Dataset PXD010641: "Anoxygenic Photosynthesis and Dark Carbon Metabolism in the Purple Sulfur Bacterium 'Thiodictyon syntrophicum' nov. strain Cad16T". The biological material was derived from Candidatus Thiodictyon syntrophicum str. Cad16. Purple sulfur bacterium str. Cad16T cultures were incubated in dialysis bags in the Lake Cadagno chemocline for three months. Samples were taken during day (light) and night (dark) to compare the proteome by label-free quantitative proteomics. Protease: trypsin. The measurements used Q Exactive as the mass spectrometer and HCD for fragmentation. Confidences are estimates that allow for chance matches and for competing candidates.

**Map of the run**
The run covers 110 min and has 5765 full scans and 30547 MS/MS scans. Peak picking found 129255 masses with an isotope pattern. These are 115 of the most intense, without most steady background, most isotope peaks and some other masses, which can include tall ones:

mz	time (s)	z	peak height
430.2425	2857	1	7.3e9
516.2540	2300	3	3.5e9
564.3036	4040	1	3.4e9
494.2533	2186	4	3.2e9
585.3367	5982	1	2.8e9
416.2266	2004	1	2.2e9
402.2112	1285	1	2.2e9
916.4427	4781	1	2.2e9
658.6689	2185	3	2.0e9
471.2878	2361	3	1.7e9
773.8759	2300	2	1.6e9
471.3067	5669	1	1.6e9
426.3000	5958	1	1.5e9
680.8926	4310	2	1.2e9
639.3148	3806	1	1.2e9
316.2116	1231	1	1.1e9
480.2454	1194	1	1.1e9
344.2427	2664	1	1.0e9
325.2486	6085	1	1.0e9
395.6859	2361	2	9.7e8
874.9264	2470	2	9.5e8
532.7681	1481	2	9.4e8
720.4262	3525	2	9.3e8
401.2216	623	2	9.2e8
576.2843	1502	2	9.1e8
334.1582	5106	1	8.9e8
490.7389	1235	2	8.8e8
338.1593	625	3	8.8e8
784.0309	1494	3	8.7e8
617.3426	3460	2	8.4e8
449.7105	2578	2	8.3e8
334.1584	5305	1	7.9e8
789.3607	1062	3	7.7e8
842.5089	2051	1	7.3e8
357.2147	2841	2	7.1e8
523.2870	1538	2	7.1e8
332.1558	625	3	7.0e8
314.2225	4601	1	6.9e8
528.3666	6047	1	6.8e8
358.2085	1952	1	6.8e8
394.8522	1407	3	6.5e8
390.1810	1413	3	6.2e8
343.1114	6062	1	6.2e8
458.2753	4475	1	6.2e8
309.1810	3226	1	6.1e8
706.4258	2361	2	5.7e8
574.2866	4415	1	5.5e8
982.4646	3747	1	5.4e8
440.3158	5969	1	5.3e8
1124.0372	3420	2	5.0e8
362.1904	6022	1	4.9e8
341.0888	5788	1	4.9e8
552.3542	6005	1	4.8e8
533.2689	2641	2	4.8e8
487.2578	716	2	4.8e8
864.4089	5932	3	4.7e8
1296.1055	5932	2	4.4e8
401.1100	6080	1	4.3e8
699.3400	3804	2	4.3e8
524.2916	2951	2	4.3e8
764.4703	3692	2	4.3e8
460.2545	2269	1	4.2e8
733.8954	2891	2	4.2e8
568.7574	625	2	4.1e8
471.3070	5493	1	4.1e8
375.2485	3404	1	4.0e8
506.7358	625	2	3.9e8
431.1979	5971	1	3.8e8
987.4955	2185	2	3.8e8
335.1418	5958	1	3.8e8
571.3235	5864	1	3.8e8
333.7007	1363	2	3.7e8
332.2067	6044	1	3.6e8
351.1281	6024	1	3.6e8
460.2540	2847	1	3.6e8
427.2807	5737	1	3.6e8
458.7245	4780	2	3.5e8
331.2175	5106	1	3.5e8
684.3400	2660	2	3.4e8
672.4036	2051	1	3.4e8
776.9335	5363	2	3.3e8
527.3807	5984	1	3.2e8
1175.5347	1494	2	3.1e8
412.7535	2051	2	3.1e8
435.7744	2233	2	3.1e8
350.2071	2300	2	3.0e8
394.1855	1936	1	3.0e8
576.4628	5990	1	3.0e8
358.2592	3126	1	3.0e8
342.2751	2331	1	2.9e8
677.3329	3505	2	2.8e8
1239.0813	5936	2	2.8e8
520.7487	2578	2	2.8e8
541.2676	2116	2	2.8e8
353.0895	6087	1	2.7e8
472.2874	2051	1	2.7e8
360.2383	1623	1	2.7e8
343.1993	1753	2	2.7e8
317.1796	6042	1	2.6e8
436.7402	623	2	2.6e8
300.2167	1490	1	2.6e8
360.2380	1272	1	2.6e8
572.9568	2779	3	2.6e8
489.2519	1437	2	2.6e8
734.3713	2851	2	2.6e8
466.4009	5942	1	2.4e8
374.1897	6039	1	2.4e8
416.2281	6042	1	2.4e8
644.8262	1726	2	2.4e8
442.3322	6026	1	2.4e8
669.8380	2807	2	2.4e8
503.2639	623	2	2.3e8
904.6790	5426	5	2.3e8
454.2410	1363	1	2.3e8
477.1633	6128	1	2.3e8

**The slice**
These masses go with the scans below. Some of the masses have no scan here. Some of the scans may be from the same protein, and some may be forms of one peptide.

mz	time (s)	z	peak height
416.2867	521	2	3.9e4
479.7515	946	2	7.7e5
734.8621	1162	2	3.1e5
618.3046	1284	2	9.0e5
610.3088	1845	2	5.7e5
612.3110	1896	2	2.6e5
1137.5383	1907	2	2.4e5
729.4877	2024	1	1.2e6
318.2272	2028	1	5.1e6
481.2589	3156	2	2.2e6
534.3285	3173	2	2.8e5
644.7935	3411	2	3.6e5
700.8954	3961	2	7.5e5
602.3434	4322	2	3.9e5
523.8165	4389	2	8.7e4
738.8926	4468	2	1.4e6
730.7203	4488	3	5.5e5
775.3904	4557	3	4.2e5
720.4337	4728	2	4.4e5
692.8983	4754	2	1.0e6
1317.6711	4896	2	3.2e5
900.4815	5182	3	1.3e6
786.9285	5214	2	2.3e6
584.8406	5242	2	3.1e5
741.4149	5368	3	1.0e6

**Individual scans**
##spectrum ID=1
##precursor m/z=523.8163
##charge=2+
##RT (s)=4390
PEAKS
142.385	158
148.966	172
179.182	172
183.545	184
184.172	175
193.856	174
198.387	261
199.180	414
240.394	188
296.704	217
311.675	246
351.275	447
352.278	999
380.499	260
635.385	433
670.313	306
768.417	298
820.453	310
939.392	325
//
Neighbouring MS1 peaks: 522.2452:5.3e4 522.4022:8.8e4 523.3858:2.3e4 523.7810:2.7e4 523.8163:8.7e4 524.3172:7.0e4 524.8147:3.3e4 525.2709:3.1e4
Fragment annotation: no assignments
Top hit: not identified

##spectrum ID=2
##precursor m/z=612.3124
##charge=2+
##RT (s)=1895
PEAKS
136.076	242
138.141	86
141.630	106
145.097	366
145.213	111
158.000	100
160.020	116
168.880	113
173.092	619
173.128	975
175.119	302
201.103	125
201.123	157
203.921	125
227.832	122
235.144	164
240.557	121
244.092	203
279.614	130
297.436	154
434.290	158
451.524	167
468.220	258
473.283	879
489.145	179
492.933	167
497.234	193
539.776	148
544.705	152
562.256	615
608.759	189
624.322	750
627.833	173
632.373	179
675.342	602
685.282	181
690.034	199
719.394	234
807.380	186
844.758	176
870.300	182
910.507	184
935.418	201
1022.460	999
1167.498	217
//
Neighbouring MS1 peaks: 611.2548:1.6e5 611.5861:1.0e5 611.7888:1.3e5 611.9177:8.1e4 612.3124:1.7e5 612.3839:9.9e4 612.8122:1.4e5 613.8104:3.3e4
Fragment annotation: no assignments
Top hit: no confident match

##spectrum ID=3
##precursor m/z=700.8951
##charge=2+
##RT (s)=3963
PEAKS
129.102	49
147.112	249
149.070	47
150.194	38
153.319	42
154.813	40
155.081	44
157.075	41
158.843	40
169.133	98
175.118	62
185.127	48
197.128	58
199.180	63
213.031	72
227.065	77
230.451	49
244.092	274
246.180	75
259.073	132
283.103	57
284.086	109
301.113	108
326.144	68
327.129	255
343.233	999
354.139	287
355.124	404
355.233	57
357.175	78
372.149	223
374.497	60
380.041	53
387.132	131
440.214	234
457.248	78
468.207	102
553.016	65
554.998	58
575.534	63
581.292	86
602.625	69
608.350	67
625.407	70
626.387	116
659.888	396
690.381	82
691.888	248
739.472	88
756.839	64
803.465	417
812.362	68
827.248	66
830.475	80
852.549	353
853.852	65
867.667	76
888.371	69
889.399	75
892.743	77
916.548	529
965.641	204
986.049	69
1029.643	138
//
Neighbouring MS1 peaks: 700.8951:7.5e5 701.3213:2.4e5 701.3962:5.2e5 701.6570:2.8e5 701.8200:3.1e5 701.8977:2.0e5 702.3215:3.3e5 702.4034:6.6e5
Fragment annotation: 147.112 is y1 +K; 246.180 is y2 +V; 343.233 is y3 +P; 690.381 is y6 +M(+15.99)TV; 803.465 is y7 +L; 916.548 is y8 +L; 1029.643 is y9 +I; 244.092 is b2 +QD; 301.113 is b3 +G; 372.149 is b4 +A; 129.102 is y1-H2O; 626.387 is y6-CH4SO; 739.472 is y7-CH4SO; 852.549 is y8-CH4SO; 965.641 is y9-CH4SO; 227.065 is b2-NH3; 283.103 is b3-H2O; 284.086 is b3-NH3; 354.139 is b4-H2O; 355.124 is b4-NH3; 468.207 is b5-NH3; 581.292 is b6-NH3; 691.888 is precursor-H2O^2+; 169.133 is VP-CO internal; 185.127 is AI internal; 197.128 is VP internal; 355.233 is GAIL internal; 357.175 is DGAI internal
Top hit: QDGAILLM(+15.99)TVPVK (0.99)
Protein: Uncharacterized protein (THSYN_15405, A0A2K8U9B9, Candidatus Thiodictyon)

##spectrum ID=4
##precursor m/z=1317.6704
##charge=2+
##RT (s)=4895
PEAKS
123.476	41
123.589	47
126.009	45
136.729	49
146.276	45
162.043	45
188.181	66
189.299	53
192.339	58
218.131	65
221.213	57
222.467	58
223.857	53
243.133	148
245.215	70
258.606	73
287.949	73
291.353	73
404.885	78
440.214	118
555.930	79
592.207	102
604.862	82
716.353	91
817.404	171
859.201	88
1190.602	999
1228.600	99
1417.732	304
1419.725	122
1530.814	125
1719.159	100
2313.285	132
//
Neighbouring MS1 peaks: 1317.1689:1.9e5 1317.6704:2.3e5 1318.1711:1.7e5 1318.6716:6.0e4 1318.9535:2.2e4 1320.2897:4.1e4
Fragment annotation: no assignments
Top hit: not identified

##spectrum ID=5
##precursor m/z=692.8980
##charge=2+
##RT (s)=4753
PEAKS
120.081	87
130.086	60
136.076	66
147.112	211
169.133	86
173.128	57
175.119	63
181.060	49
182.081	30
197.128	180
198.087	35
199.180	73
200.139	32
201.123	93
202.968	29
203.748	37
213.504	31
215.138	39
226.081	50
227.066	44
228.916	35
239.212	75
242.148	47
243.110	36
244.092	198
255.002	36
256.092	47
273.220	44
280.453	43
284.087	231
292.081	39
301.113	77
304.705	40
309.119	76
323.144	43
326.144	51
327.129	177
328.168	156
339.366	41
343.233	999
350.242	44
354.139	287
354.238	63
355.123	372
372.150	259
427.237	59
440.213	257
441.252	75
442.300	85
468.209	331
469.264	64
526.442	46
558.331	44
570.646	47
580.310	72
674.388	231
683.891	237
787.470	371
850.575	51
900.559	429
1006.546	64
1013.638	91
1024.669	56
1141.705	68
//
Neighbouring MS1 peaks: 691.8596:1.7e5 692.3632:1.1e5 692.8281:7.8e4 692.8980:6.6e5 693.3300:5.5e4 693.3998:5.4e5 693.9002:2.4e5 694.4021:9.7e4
Relative to scan 3, this peptide measures about 15.99 Da lighter. The peaks in common include scan 3's b2, b3, b4, y1 and y3. Shifted by that mass: that scan's y6 to 674.388, y7 to 787.470, y8 to 900.559, y9 to 1013.638.
Fragment annotation: 147.112 is y1 +K; 343.233 is y3 +PV; 442.300 is y4 +V; 674.388 is y6 +MT; 787.470 is y7 +L; 900.559 is y8 +L; 1013.638 is y9 +I; 1141.705 is y11 +GA; 244.092 is b2 +QD; 301.113 is b3 +G; 372.150 is b4 +A; 130.086 is y1-NH3; 226.081 is b2-H2O; 227.066 is b2-NH3; 284.087 is b3-NH3; 354.139 is b4-H2O; 355.123 is b4-NH3; 468.209 is b5-NH3; 580.310 is b6-H2O; 683.891 is precursor-H2O^2+; 169.133 is VP-CO internal; 173.128 is TV-CO internal; 197.128 is VP internal; 201.123 is TV internal; 242.148 is GAI internal
Top hit: QDGAILLMTVPVK (0.99)
Protein: Uncharacterized protein (THSYN_15405, A0A2K8U9B9, Candidatus Thiodictyon)

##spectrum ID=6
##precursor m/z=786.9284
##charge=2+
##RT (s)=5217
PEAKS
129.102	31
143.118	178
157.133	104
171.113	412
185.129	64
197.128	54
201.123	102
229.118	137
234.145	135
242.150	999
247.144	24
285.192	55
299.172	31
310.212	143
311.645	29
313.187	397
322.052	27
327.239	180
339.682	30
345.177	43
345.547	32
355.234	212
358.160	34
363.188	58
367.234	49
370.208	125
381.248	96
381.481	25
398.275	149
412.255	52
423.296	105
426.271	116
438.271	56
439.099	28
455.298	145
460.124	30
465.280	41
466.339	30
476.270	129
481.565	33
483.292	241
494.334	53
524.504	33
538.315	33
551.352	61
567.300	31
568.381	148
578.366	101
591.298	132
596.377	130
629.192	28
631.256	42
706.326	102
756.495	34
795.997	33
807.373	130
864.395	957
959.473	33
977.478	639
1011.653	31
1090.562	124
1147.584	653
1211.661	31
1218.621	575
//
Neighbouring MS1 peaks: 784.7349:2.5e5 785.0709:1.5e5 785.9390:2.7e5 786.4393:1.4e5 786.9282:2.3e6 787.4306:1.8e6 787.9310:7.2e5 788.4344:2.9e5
Fragment annotation: 234.145 is y2 +SK; 363.188 is y3 +E; 476.270 is y4 +L; 591.298 is y5 +D; 706.326 is y6 +D; 807.373 is y7 +T; 864.395 is y8 +G; 977.478 is y9 +L; 1090.562 is y10 +L; 1147.584 is y11 +G; 1218.621 is y12 +A; 171.113 is b2 +GL; 242.150 is b3 +A; 355.234 is b4 +I; 426.271 is b5 +A; 483.292 is b6 +G; 596.377 is b7 +L; 129.102 is y1-H2O; 345.177 is y3-H2O; 959.473 is y9-H2O; 465.280 is b6-H2O; 578.366 is b7-H2O; 143.118 is a2; 327.239 is a4; 398.275 is a5; 455.298 is a6; 568.381 is a7; 157.133 is LA-CO internal; 185.129 is LA internal; 201.123 is DL-CO internal; 229.118 is DL internal; 313.187 is AIAG internal; 358.160 is DLE internal
Top hit: GLAIAGLLGTDDLESK (0.99)
Protein: Uncharacterized protein (THSYN_15405, A0A2K8U9B9, Candidatus Thiodictyon)

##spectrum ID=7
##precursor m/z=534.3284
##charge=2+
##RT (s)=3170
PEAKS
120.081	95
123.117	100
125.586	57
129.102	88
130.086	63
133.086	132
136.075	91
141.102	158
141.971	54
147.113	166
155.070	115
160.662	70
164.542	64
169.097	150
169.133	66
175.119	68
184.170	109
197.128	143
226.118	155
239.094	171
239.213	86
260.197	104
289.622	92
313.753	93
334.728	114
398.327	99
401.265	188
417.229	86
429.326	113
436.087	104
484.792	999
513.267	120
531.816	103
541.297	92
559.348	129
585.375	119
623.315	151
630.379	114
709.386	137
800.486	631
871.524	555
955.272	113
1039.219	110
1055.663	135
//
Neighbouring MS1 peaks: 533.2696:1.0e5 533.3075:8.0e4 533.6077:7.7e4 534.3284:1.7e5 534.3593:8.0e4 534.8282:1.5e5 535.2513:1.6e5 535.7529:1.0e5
Fragment annotation: 147.113 is y1 +K; 260.197 is y2 +I; 559.348 is y5 +EAV; 630.379 is y6 +A; 800.486 is y8 +GL; 871.524 is y9 +A; 484.792 is y10^2+ +P; 197.128 is b2 +VP; 709.386 is b8; 129.102 is y1-H2O; 130.086 is y1-NH3; 169.133 is a2; 141.102 is PA-CO internal; 169.097 is PA internal; 226.118 is PAG internal
Top hit: VPAGLAEAVIK (0.99)
Protein: Uncharacterized protein (THSYN_15405, A0A2K8U9B9, Candidatus Thiodictyon)

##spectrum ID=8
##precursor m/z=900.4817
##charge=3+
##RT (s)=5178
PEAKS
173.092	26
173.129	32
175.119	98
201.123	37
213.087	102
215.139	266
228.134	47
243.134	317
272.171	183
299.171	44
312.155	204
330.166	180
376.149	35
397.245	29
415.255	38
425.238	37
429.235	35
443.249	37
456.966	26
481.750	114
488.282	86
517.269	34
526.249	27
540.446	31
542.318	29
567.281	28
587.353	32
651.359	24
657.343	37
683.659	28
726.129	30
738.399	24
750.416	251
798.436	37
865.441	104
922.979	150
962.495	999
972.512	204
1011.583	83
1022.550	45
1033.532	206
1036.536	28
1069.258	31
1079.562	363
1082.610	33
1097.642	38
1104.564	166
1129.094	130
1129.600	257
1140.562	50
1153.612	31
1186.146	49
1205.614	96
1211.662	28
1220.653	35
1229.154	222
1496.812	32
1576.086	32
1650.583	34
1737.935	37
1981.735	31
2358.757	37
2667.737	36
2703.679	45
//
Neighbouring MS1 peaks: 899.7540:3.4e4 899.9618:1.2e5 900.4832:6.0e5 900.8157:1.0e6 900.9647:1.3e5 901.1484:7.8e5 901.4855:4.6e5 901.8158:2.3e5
Fragment annotation: 175.119 is y1 +R; 488.282 is y4 +ALE; 587.353 is y5 +V; 750.416 is y6 +Y; 865.441 is y7 +D; 962.495 is y8 +P; 481.750 is y8^2+; 1033.532 is y9 +A; 517.269 is y9^2+; 1104.564 is y10 +A; 1205.614 is y11 +T; 922.979 is y17^2+; 972.512 is y18^2+ +V; 1079.562 is y20^2+ +DV; 1129.094 is y21^2+ +V; 1229.154 is y23^2+ +SL; 243.134 is b2 +LE; 330.166 is b3 +S; 443.249 is b4 +L; 542.318 is b5 +V; 657.343 is b6 +D; 1011.583 is b9 +VVR; 798.436 is b15^2+; 1737.935 is b17 +AA; 312.155 is b3-H2O; 425.238 is b4-H2O; 738.399 is b7-H2O; 1220.653 is b11-NH3; 215.139 is a2; 415.255 is a4; 173.092 is TA internal; 173.129 is SL-CO internal; 201.123 is SL internal; 213.087 is PD internal; 376.149 is PDY internal; 429.235 is ESLV internal; 1129.600 is y21^2+ 13C
Top hit: LESLVDVVRPESGLTAAPDYVALER (0.99)
Protein: Uncharacterized protein (THSYN_15405, A0A2K8U9B9, Candidatus Thiodictyon)

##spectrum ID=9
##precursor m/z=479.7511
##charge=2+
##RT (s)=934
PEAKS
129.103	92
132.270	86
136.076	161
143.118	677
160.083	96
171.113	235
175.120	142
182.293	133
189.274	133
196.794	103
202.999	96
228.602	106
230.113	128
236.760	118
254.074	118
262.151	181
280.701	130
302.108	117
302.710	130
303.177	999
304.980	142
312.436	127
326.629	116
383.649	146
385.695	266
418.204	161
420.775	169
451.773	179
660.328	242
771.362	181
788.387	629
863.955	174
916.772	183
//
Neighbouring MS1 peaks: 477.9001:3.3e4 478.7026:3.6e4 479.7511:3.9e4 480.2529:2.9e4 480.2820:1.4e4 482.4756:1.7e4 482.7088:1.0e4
Fragment annotation: 175.120 is y1 +R; 303.177 is y2 +Q; 418.204 is y3 +D; 660.328 is y5 +EL; 788.387 is y6 +Q; 171.113 is b2 +AV; 771.362 is y6-NH3; 385.695 is y6-H2O^2+; 143.118 is a2
Top hit: AVQELDQR (0.99)
Protein: Nitric oxide reductase activation protein (cbbO, H9ZYN2, Candidatus Thiodictyon)

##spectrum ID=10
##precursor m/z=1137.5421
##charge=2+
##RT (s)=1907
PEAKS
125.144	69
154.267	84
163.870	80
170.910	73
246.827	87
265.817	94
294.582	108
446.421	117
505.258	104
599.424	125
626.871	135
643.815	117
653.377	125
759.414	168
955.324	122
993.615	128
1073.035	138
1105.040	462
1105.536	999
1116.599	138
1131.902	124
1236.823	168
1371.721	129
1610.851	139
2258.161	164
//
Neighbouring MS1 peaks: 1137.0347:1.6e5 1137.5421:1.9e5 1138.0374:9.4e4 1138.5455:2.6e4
Fragment annotation: no assignments
Top hit: no peptide assigned

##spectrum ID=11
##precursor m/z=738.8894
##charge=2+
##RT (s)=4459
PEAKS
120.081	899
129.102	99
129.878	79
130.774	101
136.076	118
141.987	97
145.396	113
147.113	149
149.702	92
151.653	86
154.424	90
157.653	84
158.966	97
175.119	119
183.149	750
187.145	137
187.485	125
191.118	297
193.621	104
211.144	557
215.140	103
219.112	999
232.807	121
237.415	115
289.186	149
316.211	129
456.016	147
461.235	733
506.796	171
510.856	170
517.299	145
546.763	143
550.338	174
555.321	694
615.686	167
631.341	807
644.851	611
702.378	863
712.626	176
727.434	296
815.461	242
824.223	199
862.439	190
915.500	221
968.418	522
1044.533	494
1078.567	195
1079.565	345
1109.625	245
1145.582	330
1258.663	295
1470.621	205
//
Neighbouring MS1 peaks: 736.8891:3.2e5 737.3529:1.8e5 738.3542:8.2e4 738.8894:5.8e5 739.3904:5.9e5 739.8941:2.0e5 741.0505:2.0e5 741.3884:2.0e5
Fragment annotation: 147.113 is y1 +K; 289.186 is y3 +AA; 461.235 is y5 +GD; 631.341 is y7 +GL; 702.378 is y8 +A; 815.461 is y9 +L; 1044.533 is y11 +ND; 1145.582 is y12 +T; 1258.663 is y13 +L; 219.112 is b2 +FA; 129.102 is y1-H2O; 191.118 is a2; 187.145 is LT-CO internal; 215.140 is LT internal; 120.081 is F immonium
Top hit: FALTNDLAGLGDAAK (0.99)
Protein: Uncharacterized protein (THSYN_21690, A0A2K8UCI6, Candidatus Thiodictyon)

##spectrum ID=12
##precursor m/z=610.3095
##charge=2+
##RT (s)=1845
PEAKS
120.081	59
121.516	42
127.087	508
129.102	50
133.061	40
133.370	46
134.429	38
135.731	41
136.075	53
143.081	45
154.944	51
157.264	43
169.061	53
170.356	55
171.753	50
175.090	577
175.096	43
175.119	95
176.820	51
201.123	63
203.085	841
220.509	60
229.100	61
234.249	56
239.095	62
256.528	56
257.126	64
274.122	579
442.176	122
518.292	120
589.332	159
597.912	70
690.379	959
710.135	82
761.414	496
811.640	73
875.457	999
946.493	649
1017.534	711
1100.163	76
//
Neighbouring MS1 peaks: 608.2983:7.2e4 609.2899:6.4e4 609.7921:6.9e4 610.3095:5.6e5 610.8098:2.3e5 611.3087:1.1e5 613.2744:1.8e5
Fragment annotation: 175.119 is y1 +R; 518.292 is y4 +TLE; 589.332 is y5 +A; 690.379 is y6 +T; 761.414 is y7 +A; 875.457 is y8 +N; 946.493 is y9 +A; 1017.534 is y10 +A; 203.085 is b2 +AM; 274.122 is b3 +A; 442.176 is b5-NH3; 175.090 is a2; 143.081 is AA internal; 257.126 is AAN internal
Top hit: AMAANATATLER (0.99)
Protein: Uncharacterized protein (THSYN_15405, A0A2K8U9B9, Candidatus Thiodictyon)

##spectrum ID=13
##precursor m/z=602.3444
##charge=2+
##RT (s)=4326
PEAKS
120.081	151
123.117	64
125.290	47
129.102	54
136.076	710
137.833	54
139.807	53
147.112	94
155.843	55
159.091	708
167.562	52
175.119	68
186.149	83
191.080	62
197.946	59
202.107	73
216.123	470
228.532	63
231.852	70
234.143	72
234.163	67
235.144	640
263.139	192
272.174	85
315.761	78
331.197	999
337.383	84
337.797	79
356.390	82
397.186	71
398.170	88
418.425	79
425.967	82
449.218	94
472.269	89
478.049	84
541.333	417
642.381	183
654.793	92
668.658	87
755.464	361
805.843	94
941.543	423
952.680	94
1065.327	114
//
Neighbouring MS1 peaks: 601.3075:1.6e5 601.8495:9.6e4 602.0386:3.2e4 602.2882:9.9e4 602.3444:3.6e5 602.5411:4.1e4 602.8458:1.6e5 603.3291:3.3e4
Fragment annotation: 147.112 is y1 +K; 234.143 is y2 +S; 331.197 is y3 +P; 541.333 is y5 +PI; 642.381 is y6 +T; 755.464 is y7 +L; 941.543 is y8 +W; 263.139 is b2 +VY; 449.218 is b3 +W; 129.102 is y1-H2O; 235.144 is a2; 136.076 is Y immonium; 159.091 is W immonium
Top hit: VYWLTPIPSK (0.99)
Protein: Uncharacterized protein (THSYN_15405, A0A2K8U9B9, Candidatus Thiodictyon)

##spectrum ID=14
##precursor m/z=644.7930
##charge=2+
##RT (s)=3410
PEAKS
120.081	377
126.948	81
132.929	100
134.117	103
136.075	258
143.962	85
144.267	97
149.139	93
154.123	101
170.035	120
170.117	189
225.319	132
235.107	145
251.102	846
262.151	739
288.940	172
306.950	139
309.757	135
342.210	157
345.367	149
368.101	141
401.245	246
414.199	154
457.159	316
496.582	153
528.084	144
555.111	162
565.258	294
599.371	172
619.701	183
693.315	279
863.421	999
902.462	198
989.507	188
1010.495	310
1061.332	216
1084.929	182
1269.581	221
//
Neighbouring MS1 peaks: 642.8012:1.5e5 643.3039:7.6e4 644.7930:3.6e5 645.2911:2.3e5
Fragment annotation: 262.151 is y2 +SR; 565.258 is y5 +STD; 693.315 is y6 +Q; 863.421 is y8 +GL; 1010.495 is y9 +F; 251.102 is a2; 120.081 is F immonium; 136.075 is Y immonium
Top hit: DYFGLQSTDSR (0.99)
Protein: Nitric oxide reductase activation protein (cbbO, H9ZYN2, Candidatus Thiodictyon)

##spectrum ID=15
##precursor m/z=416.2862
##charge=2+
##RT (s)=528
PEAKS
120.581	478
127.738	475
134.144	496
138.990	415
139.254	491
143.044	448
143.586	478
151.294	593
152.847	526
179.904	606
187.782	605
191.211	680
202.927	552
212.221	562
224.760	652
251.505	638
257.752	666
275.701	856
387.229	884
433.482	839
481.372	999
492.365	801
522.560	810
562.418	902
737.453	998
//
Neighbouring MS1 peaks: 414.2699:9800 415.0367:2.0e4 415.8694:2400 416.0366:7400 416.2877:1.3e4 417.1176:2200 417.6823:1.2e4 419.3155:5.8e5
Fragment annotation: no assignments
Top hit: unknown

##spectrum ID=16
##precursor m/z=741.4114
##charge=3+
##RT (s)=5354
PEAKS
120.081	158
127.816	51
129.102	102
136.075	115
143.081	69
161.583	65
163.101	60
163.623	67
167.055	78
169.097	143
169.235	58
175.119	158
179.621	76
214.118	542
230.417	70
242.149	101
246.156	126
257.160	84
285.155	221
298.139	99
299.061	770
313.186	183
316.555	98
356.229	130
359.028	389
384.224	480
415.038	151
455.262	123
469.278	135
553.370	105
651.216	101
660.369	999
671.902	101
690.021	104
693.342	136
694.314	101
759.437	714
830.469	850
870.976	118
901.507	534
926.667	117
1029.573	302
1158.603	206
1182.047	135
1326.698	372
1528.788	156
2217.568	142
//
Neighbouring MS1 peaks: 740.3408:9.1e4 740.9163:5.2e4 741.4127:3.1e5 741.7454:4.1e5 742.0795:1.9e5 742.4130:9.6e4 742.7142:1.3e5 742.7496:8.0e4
Fragment annotation: 175.119 is y1 +R; 246.156 is y2 +A; 660.369 is y6; 759.437 is y7 +V; 830.469 is y8 +A; 901.507 is y9 +A; 1029.573 is y10 +Q; 1158.603 is y11 +E; 1326.698 is y13 +PA; 143.081 is b2 +AA; 214.118 is b3 +A; 285.155 is b4 +A; 384.224 is b5 +V; 455.262 is b6 +A; 257.160 is a4; 356.229 is a5; 169.097 is PA internal; 242.149 is AAV internal; 298.139 is PAE internal; 313.186 is AAAV internal
Top hit: AAAAVALLTNPAEQAAVTAELAR (0.99)
Protein: Uncharacterized protein (THSYN_21690, A0A2K8UCI6, Candidatus Thiodictyon)

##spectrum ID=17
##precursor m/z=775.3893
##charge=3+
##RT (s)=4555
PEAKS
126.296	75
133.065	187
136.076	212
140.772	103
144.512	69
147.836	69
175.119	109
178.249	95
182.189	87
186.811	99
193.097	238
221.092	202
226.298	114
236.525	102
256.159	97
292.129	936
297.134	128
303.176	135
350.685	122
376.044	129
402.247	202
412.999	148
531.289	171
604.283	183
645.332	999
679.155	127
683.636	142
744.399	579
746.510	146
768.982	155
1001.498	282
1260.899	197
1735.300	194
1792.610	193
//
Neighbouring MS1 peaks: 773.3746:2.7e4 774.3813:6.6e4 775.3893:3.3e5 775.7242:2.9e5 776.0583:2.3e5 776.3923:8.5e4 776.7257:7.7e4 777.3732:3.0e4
Fragment annotation: 175.119 is y1 +R; 303.176 is y2 +Q; 402.247 is y3 +V; 531.289 is y4 +E; 645.332 is y5 +N; 744.399 is y6 +V; 1001.498 is y8 +EQ; 221.092 is b2 +GY; 292.129 is b3 +A; 193.097 is a2; 136.076 is Y immonium
Top hit: GYALYQVTLENAEQVNEVQR (0.90)
Protein: Uncharacterized protein (THSYN_15405, A0A2K8U9B9, Candidatus Thiodictyon)

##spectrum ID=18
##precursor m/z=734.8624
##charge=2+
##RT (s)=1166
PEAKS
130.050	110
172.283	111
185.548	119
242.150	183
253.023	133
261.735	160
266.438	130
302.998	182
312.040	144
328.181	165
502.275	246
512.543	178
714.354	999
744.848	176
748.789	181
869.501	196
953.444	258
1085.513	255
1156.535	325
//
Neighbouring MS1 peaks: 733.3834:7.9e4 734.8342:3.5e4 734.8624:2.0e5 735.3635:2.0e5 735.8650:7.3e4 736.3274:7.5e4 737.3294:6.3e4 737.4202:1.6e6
Fragment annotation: 502.275 is y5; 714.354 is y7 +PD; 1156.535 is y11; 242.150 is b3 +LGA; 953.444 is y9-NH3
Top hit: LGAAADQQPDQAGAR (0.90)
Protein: Uncharacterized protein (THSYN_21690, A0A2K8UCI6, Candidatus Thiodictyon)

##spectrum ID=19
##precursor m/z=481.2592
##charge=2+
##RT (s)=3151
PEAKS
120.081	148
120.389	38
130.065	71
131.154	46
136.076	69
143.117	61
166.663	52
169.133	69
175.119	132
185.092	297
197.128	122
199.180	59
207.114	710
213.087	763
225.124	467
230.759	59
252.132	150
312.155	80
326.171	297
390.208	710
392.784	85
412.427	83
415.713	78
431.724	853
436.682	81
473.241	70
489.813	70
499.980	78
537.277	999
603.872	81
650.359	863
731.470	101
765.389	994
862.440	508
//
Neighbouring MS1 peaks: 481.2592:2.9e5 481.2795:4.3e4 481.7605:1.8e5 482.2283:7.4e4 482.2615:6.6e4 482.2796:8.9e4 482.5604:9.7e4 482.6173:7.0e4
Fragment annotation: 175.119 is y1 +R; 390.208 is y4 +GSA; 537.277 is y5 +F; 650.359 is y6 +L; 765.389 is y7 +D; 862.440 is y8 +P; 431.724 is y8^2+; 197.128 is b2 +VP; 312.155 is b3 +D; 169.133 is a2; 185.092 is PD-CO internal; 213.087 is PD internal; 326.171 is PDL internal; 473.241 is PDLF internal; 120.081 is F immonium
Top hit: VPDLFGSAR (0.99)
Protein: Uncharacterized protein (THSYN_15405, A0A2K8U9B9, Candidatus Thiodictyon)

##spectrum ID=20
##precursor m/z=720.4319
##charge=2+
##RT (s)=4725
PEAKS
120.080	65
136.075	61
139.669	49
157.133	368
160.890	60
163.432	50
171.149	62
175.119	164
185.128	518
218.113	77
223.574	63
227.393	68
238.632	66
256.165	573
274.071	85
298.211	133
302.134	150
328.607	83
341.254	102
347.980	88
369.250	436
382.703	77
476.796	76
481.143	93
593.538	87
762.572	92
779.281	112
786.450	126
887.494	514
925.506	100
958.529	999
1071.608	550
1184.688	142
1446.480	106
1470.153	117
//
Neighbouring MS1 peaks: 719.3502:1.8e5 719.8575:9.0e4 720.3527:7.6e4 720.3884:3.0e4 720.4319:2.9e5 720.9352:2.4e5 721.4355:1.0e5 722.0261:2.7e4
Fragment annotation: 175.119 is y1 +R; 786.450 is y7; 887.494 is y8 +T; 958.529 is y9 +A; 1071.608 is y10 +L; 1184.688 is y11 +I; 185.128 is b2 +AL; 256.165 is b3 +A; 369.250 is b4 +I; 157.133 is a2; 341.254 is a4; 298.211 is LAI internal
Top hit: ALAILATNEALALR (0.99)
Protein: Uncharacterized protein (THSYN_21690, A0A2K8UCI6, Candidatus Thiodictyon)

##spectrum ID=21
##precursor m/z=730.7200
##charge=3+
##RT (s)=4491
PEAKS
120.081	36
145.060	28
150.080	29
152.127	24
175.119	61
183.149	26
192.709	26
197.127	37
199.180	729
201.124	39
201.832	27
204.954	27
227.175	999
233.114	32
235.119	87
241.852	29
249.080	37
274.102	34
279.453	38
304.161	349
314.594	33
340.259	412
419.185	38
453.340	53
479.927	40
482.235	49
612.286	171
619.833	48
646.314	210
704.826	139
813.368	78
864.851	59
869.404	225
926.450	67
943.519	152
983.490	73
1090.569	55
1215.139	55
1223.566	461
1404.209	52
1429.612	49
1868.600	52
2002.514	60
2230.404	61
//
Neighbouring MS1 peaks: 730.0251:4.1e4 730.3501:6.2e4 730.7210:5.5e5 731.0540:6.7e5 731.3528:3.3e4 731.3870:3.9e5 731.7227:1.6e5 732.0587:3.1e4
Fragment annotation: 175.119 is y1 +R; 304.161 is y2 +E; 419.185 is y3 +D; 646.314 is y5 +VQ; 1223.566 is y10; 612.286 is y10^2+; 704.826 is y12^2+ +GQ; 869.404 is y15^2+ +LTD; 227.175 is b2 +LL; 340.259 is b3 +L; 453.340 is b4 +I; 199.180 is a2; 235.119 is PH internal; 274.102 is TDG internal
Top hit: LLLILTDGQPHDIDVQDER (0.99)
Protein: Nitric oxide reductase activation protein (cbbO, H9ZYN2, Candidatus Thiodictyon)

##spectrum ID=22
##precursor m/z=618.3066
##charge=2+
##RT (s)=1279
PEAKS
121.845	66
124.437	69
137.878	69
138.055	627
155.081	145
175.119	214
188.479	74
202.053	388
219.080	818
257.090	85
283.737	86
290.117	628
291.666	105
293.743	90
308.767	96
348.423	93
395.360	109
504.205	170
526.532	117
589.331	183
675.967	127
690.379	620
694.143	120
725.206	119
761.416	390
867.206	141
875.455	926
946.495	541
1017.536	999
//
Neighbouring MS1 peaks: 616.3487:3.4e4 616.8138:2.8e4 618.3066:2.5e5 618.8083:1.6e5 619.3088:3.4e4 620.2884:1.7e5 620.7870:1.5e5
Compared with scan 12, the neutral mass is about 15.99 Da heavier. Shared peaks include that scan's y1, y5, y6, y7, y8, y9 and y10. Shifted by that mass: that scan's b2 to 219.080, b3 to 290.117.
Fragment annotation: 175.119 is y1 +R; 589.331 is y5; 690.379 is y6 +T; 761.416 is y7 +A; 875.455 is y8 +N; 946.495 is y9 +A; 1017.536 is y10 +A; 219.080 is b2 +AM(+15.99); 290.117 is b3 +A; 155.081 is b2-CH4SO
Top hit: AM(+15.99)AANATATLER (0.99)
Protein: Uncharacterized protein (THSYN_15405, A0A2K8U9B9, Candidatus Thiodictyon)

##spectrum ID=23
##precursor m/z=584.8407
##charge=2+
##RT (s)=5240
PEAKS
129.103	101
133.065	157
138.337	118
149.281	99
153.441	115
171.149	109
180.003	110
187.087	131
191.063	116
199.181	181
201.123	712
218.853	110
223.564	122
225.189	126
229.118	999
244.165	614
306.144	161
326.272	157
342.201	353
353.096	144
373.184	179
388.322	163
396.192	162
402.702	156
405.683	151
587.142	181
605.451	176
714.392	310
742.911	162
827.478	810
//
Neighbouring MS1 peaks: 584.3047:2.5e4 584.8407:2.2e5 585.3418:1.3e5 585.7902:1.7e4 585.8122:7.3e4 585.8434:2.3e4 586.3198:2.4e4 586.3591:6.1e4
Fragment annotation: 244.165 is y2 +PK; 714.392 is y7; 827.478 is y8 +L; 229.118 is b2 +DL; 342.201 is b3 +L; 129.103 is y1-H2O; 201.123 is a2
Top hit: DLLLAGGWVPK (0.90)
Protein: Stress response kinase A (srkA, A0A2K8U702, Candidatus Thiodictyon)

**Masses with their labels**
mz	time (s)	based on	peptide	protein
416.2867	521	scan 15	not assigned	-
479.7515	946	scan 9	AVQELDQR	cbbO
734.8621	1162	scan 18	LGAAADQQPDQAGAR	Uncharacterized protein (A0A2K8UCI6)
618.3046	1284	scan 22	AM(+15.99)AANATATLER	Uncharacterized protein (A0A2K8U9B9)
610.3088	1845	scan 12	AMAANATATLER	Uncharacterized protein (A0A2K8U9B9)
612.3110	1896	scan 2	not assigned	-
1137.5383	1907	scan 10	not assigned	-
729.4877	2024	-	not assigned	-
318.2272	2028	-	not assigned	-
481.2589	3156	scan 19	VPDLFGSAR	Uncharacterized protein (A0A2K8U9B9)
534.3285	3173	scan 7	VPAGLAEAVIK	Uncharacterized protein (A0A2K8U9B9)
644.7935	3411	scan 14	DYFGLQSTDSR	cbbO
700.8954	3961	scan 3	QDGAILLM(+15.99)TVPVK	Uncharacterized protein (A0A2K8U9B9)
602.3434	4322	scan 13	VYWLTPIPSK	Uncharacterized protein (A0A2K8U9B9)
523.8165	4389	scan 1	not assigned	-
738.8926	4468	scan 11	FALTNDLAGLGDAAK	Uncharacterized protein (A0A2K8UCI6)
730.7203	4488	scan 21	LLLILTDGQPHDIDVQDER	cbbO
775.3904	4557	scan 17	GYALYQVTLENAEQVNEVQR	Uncharacterized protein (A0A2K8U9B9)
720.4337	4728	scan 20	ALAILATNEALALR	Uncharacterized protein (A0A2K8UCI6)
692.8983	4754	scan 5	QDGAILLMTVPVK	Uncharacterized protein (A0A2K8U9B9)
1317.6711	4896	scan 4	not assigned	-
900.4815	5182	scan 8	LESLVDVVRPESGLTAAPDYVALER	Uncharacterized protein (A0A2K8U9B9)
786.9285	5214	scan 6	GLAIAGLLGTDDLESK	Uncharacterized protein (A0A2K8U9B9)
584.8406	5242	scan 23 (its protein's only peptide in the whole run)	DLLLAGGWVPK	srkA (rests on one peptide)
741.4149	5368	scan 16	AAAAVALLTNPAEQAAVTAELAR	Uncharacterized protein (A0A2K8UCI6)

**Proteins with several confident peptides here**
- Scans 3, 5, 6, 7, 8, 12, 13, 17, 19 and 22: 8 peptides of Uncharacterized protein (THSYN_15405, A0A2K8U9B9, Candidatus Thiodictyon). These scans cover residues 964-995, 1058-1104, 1112-1121, 1213-1228 and 1325-1335 of its 1377 residues.
- Scans 9, 14 and 21: 3 peptides of Nitric oxide reductase activation protein (cbbO, H9ZYN2, Candidatus Thiodictyon). These scans cover residues 193-203, 672-690 and 699-706 of its 753 residues.
- Scans 11, 16, 18 and 20: 4 peptides of Uncharacterized protein (THSYN_21690, A0A2K8UCI6, Candidatus Thiodictyon). These scans cover residues 411-425, 639-661, 695-708 and 726-740 of its 744 residues.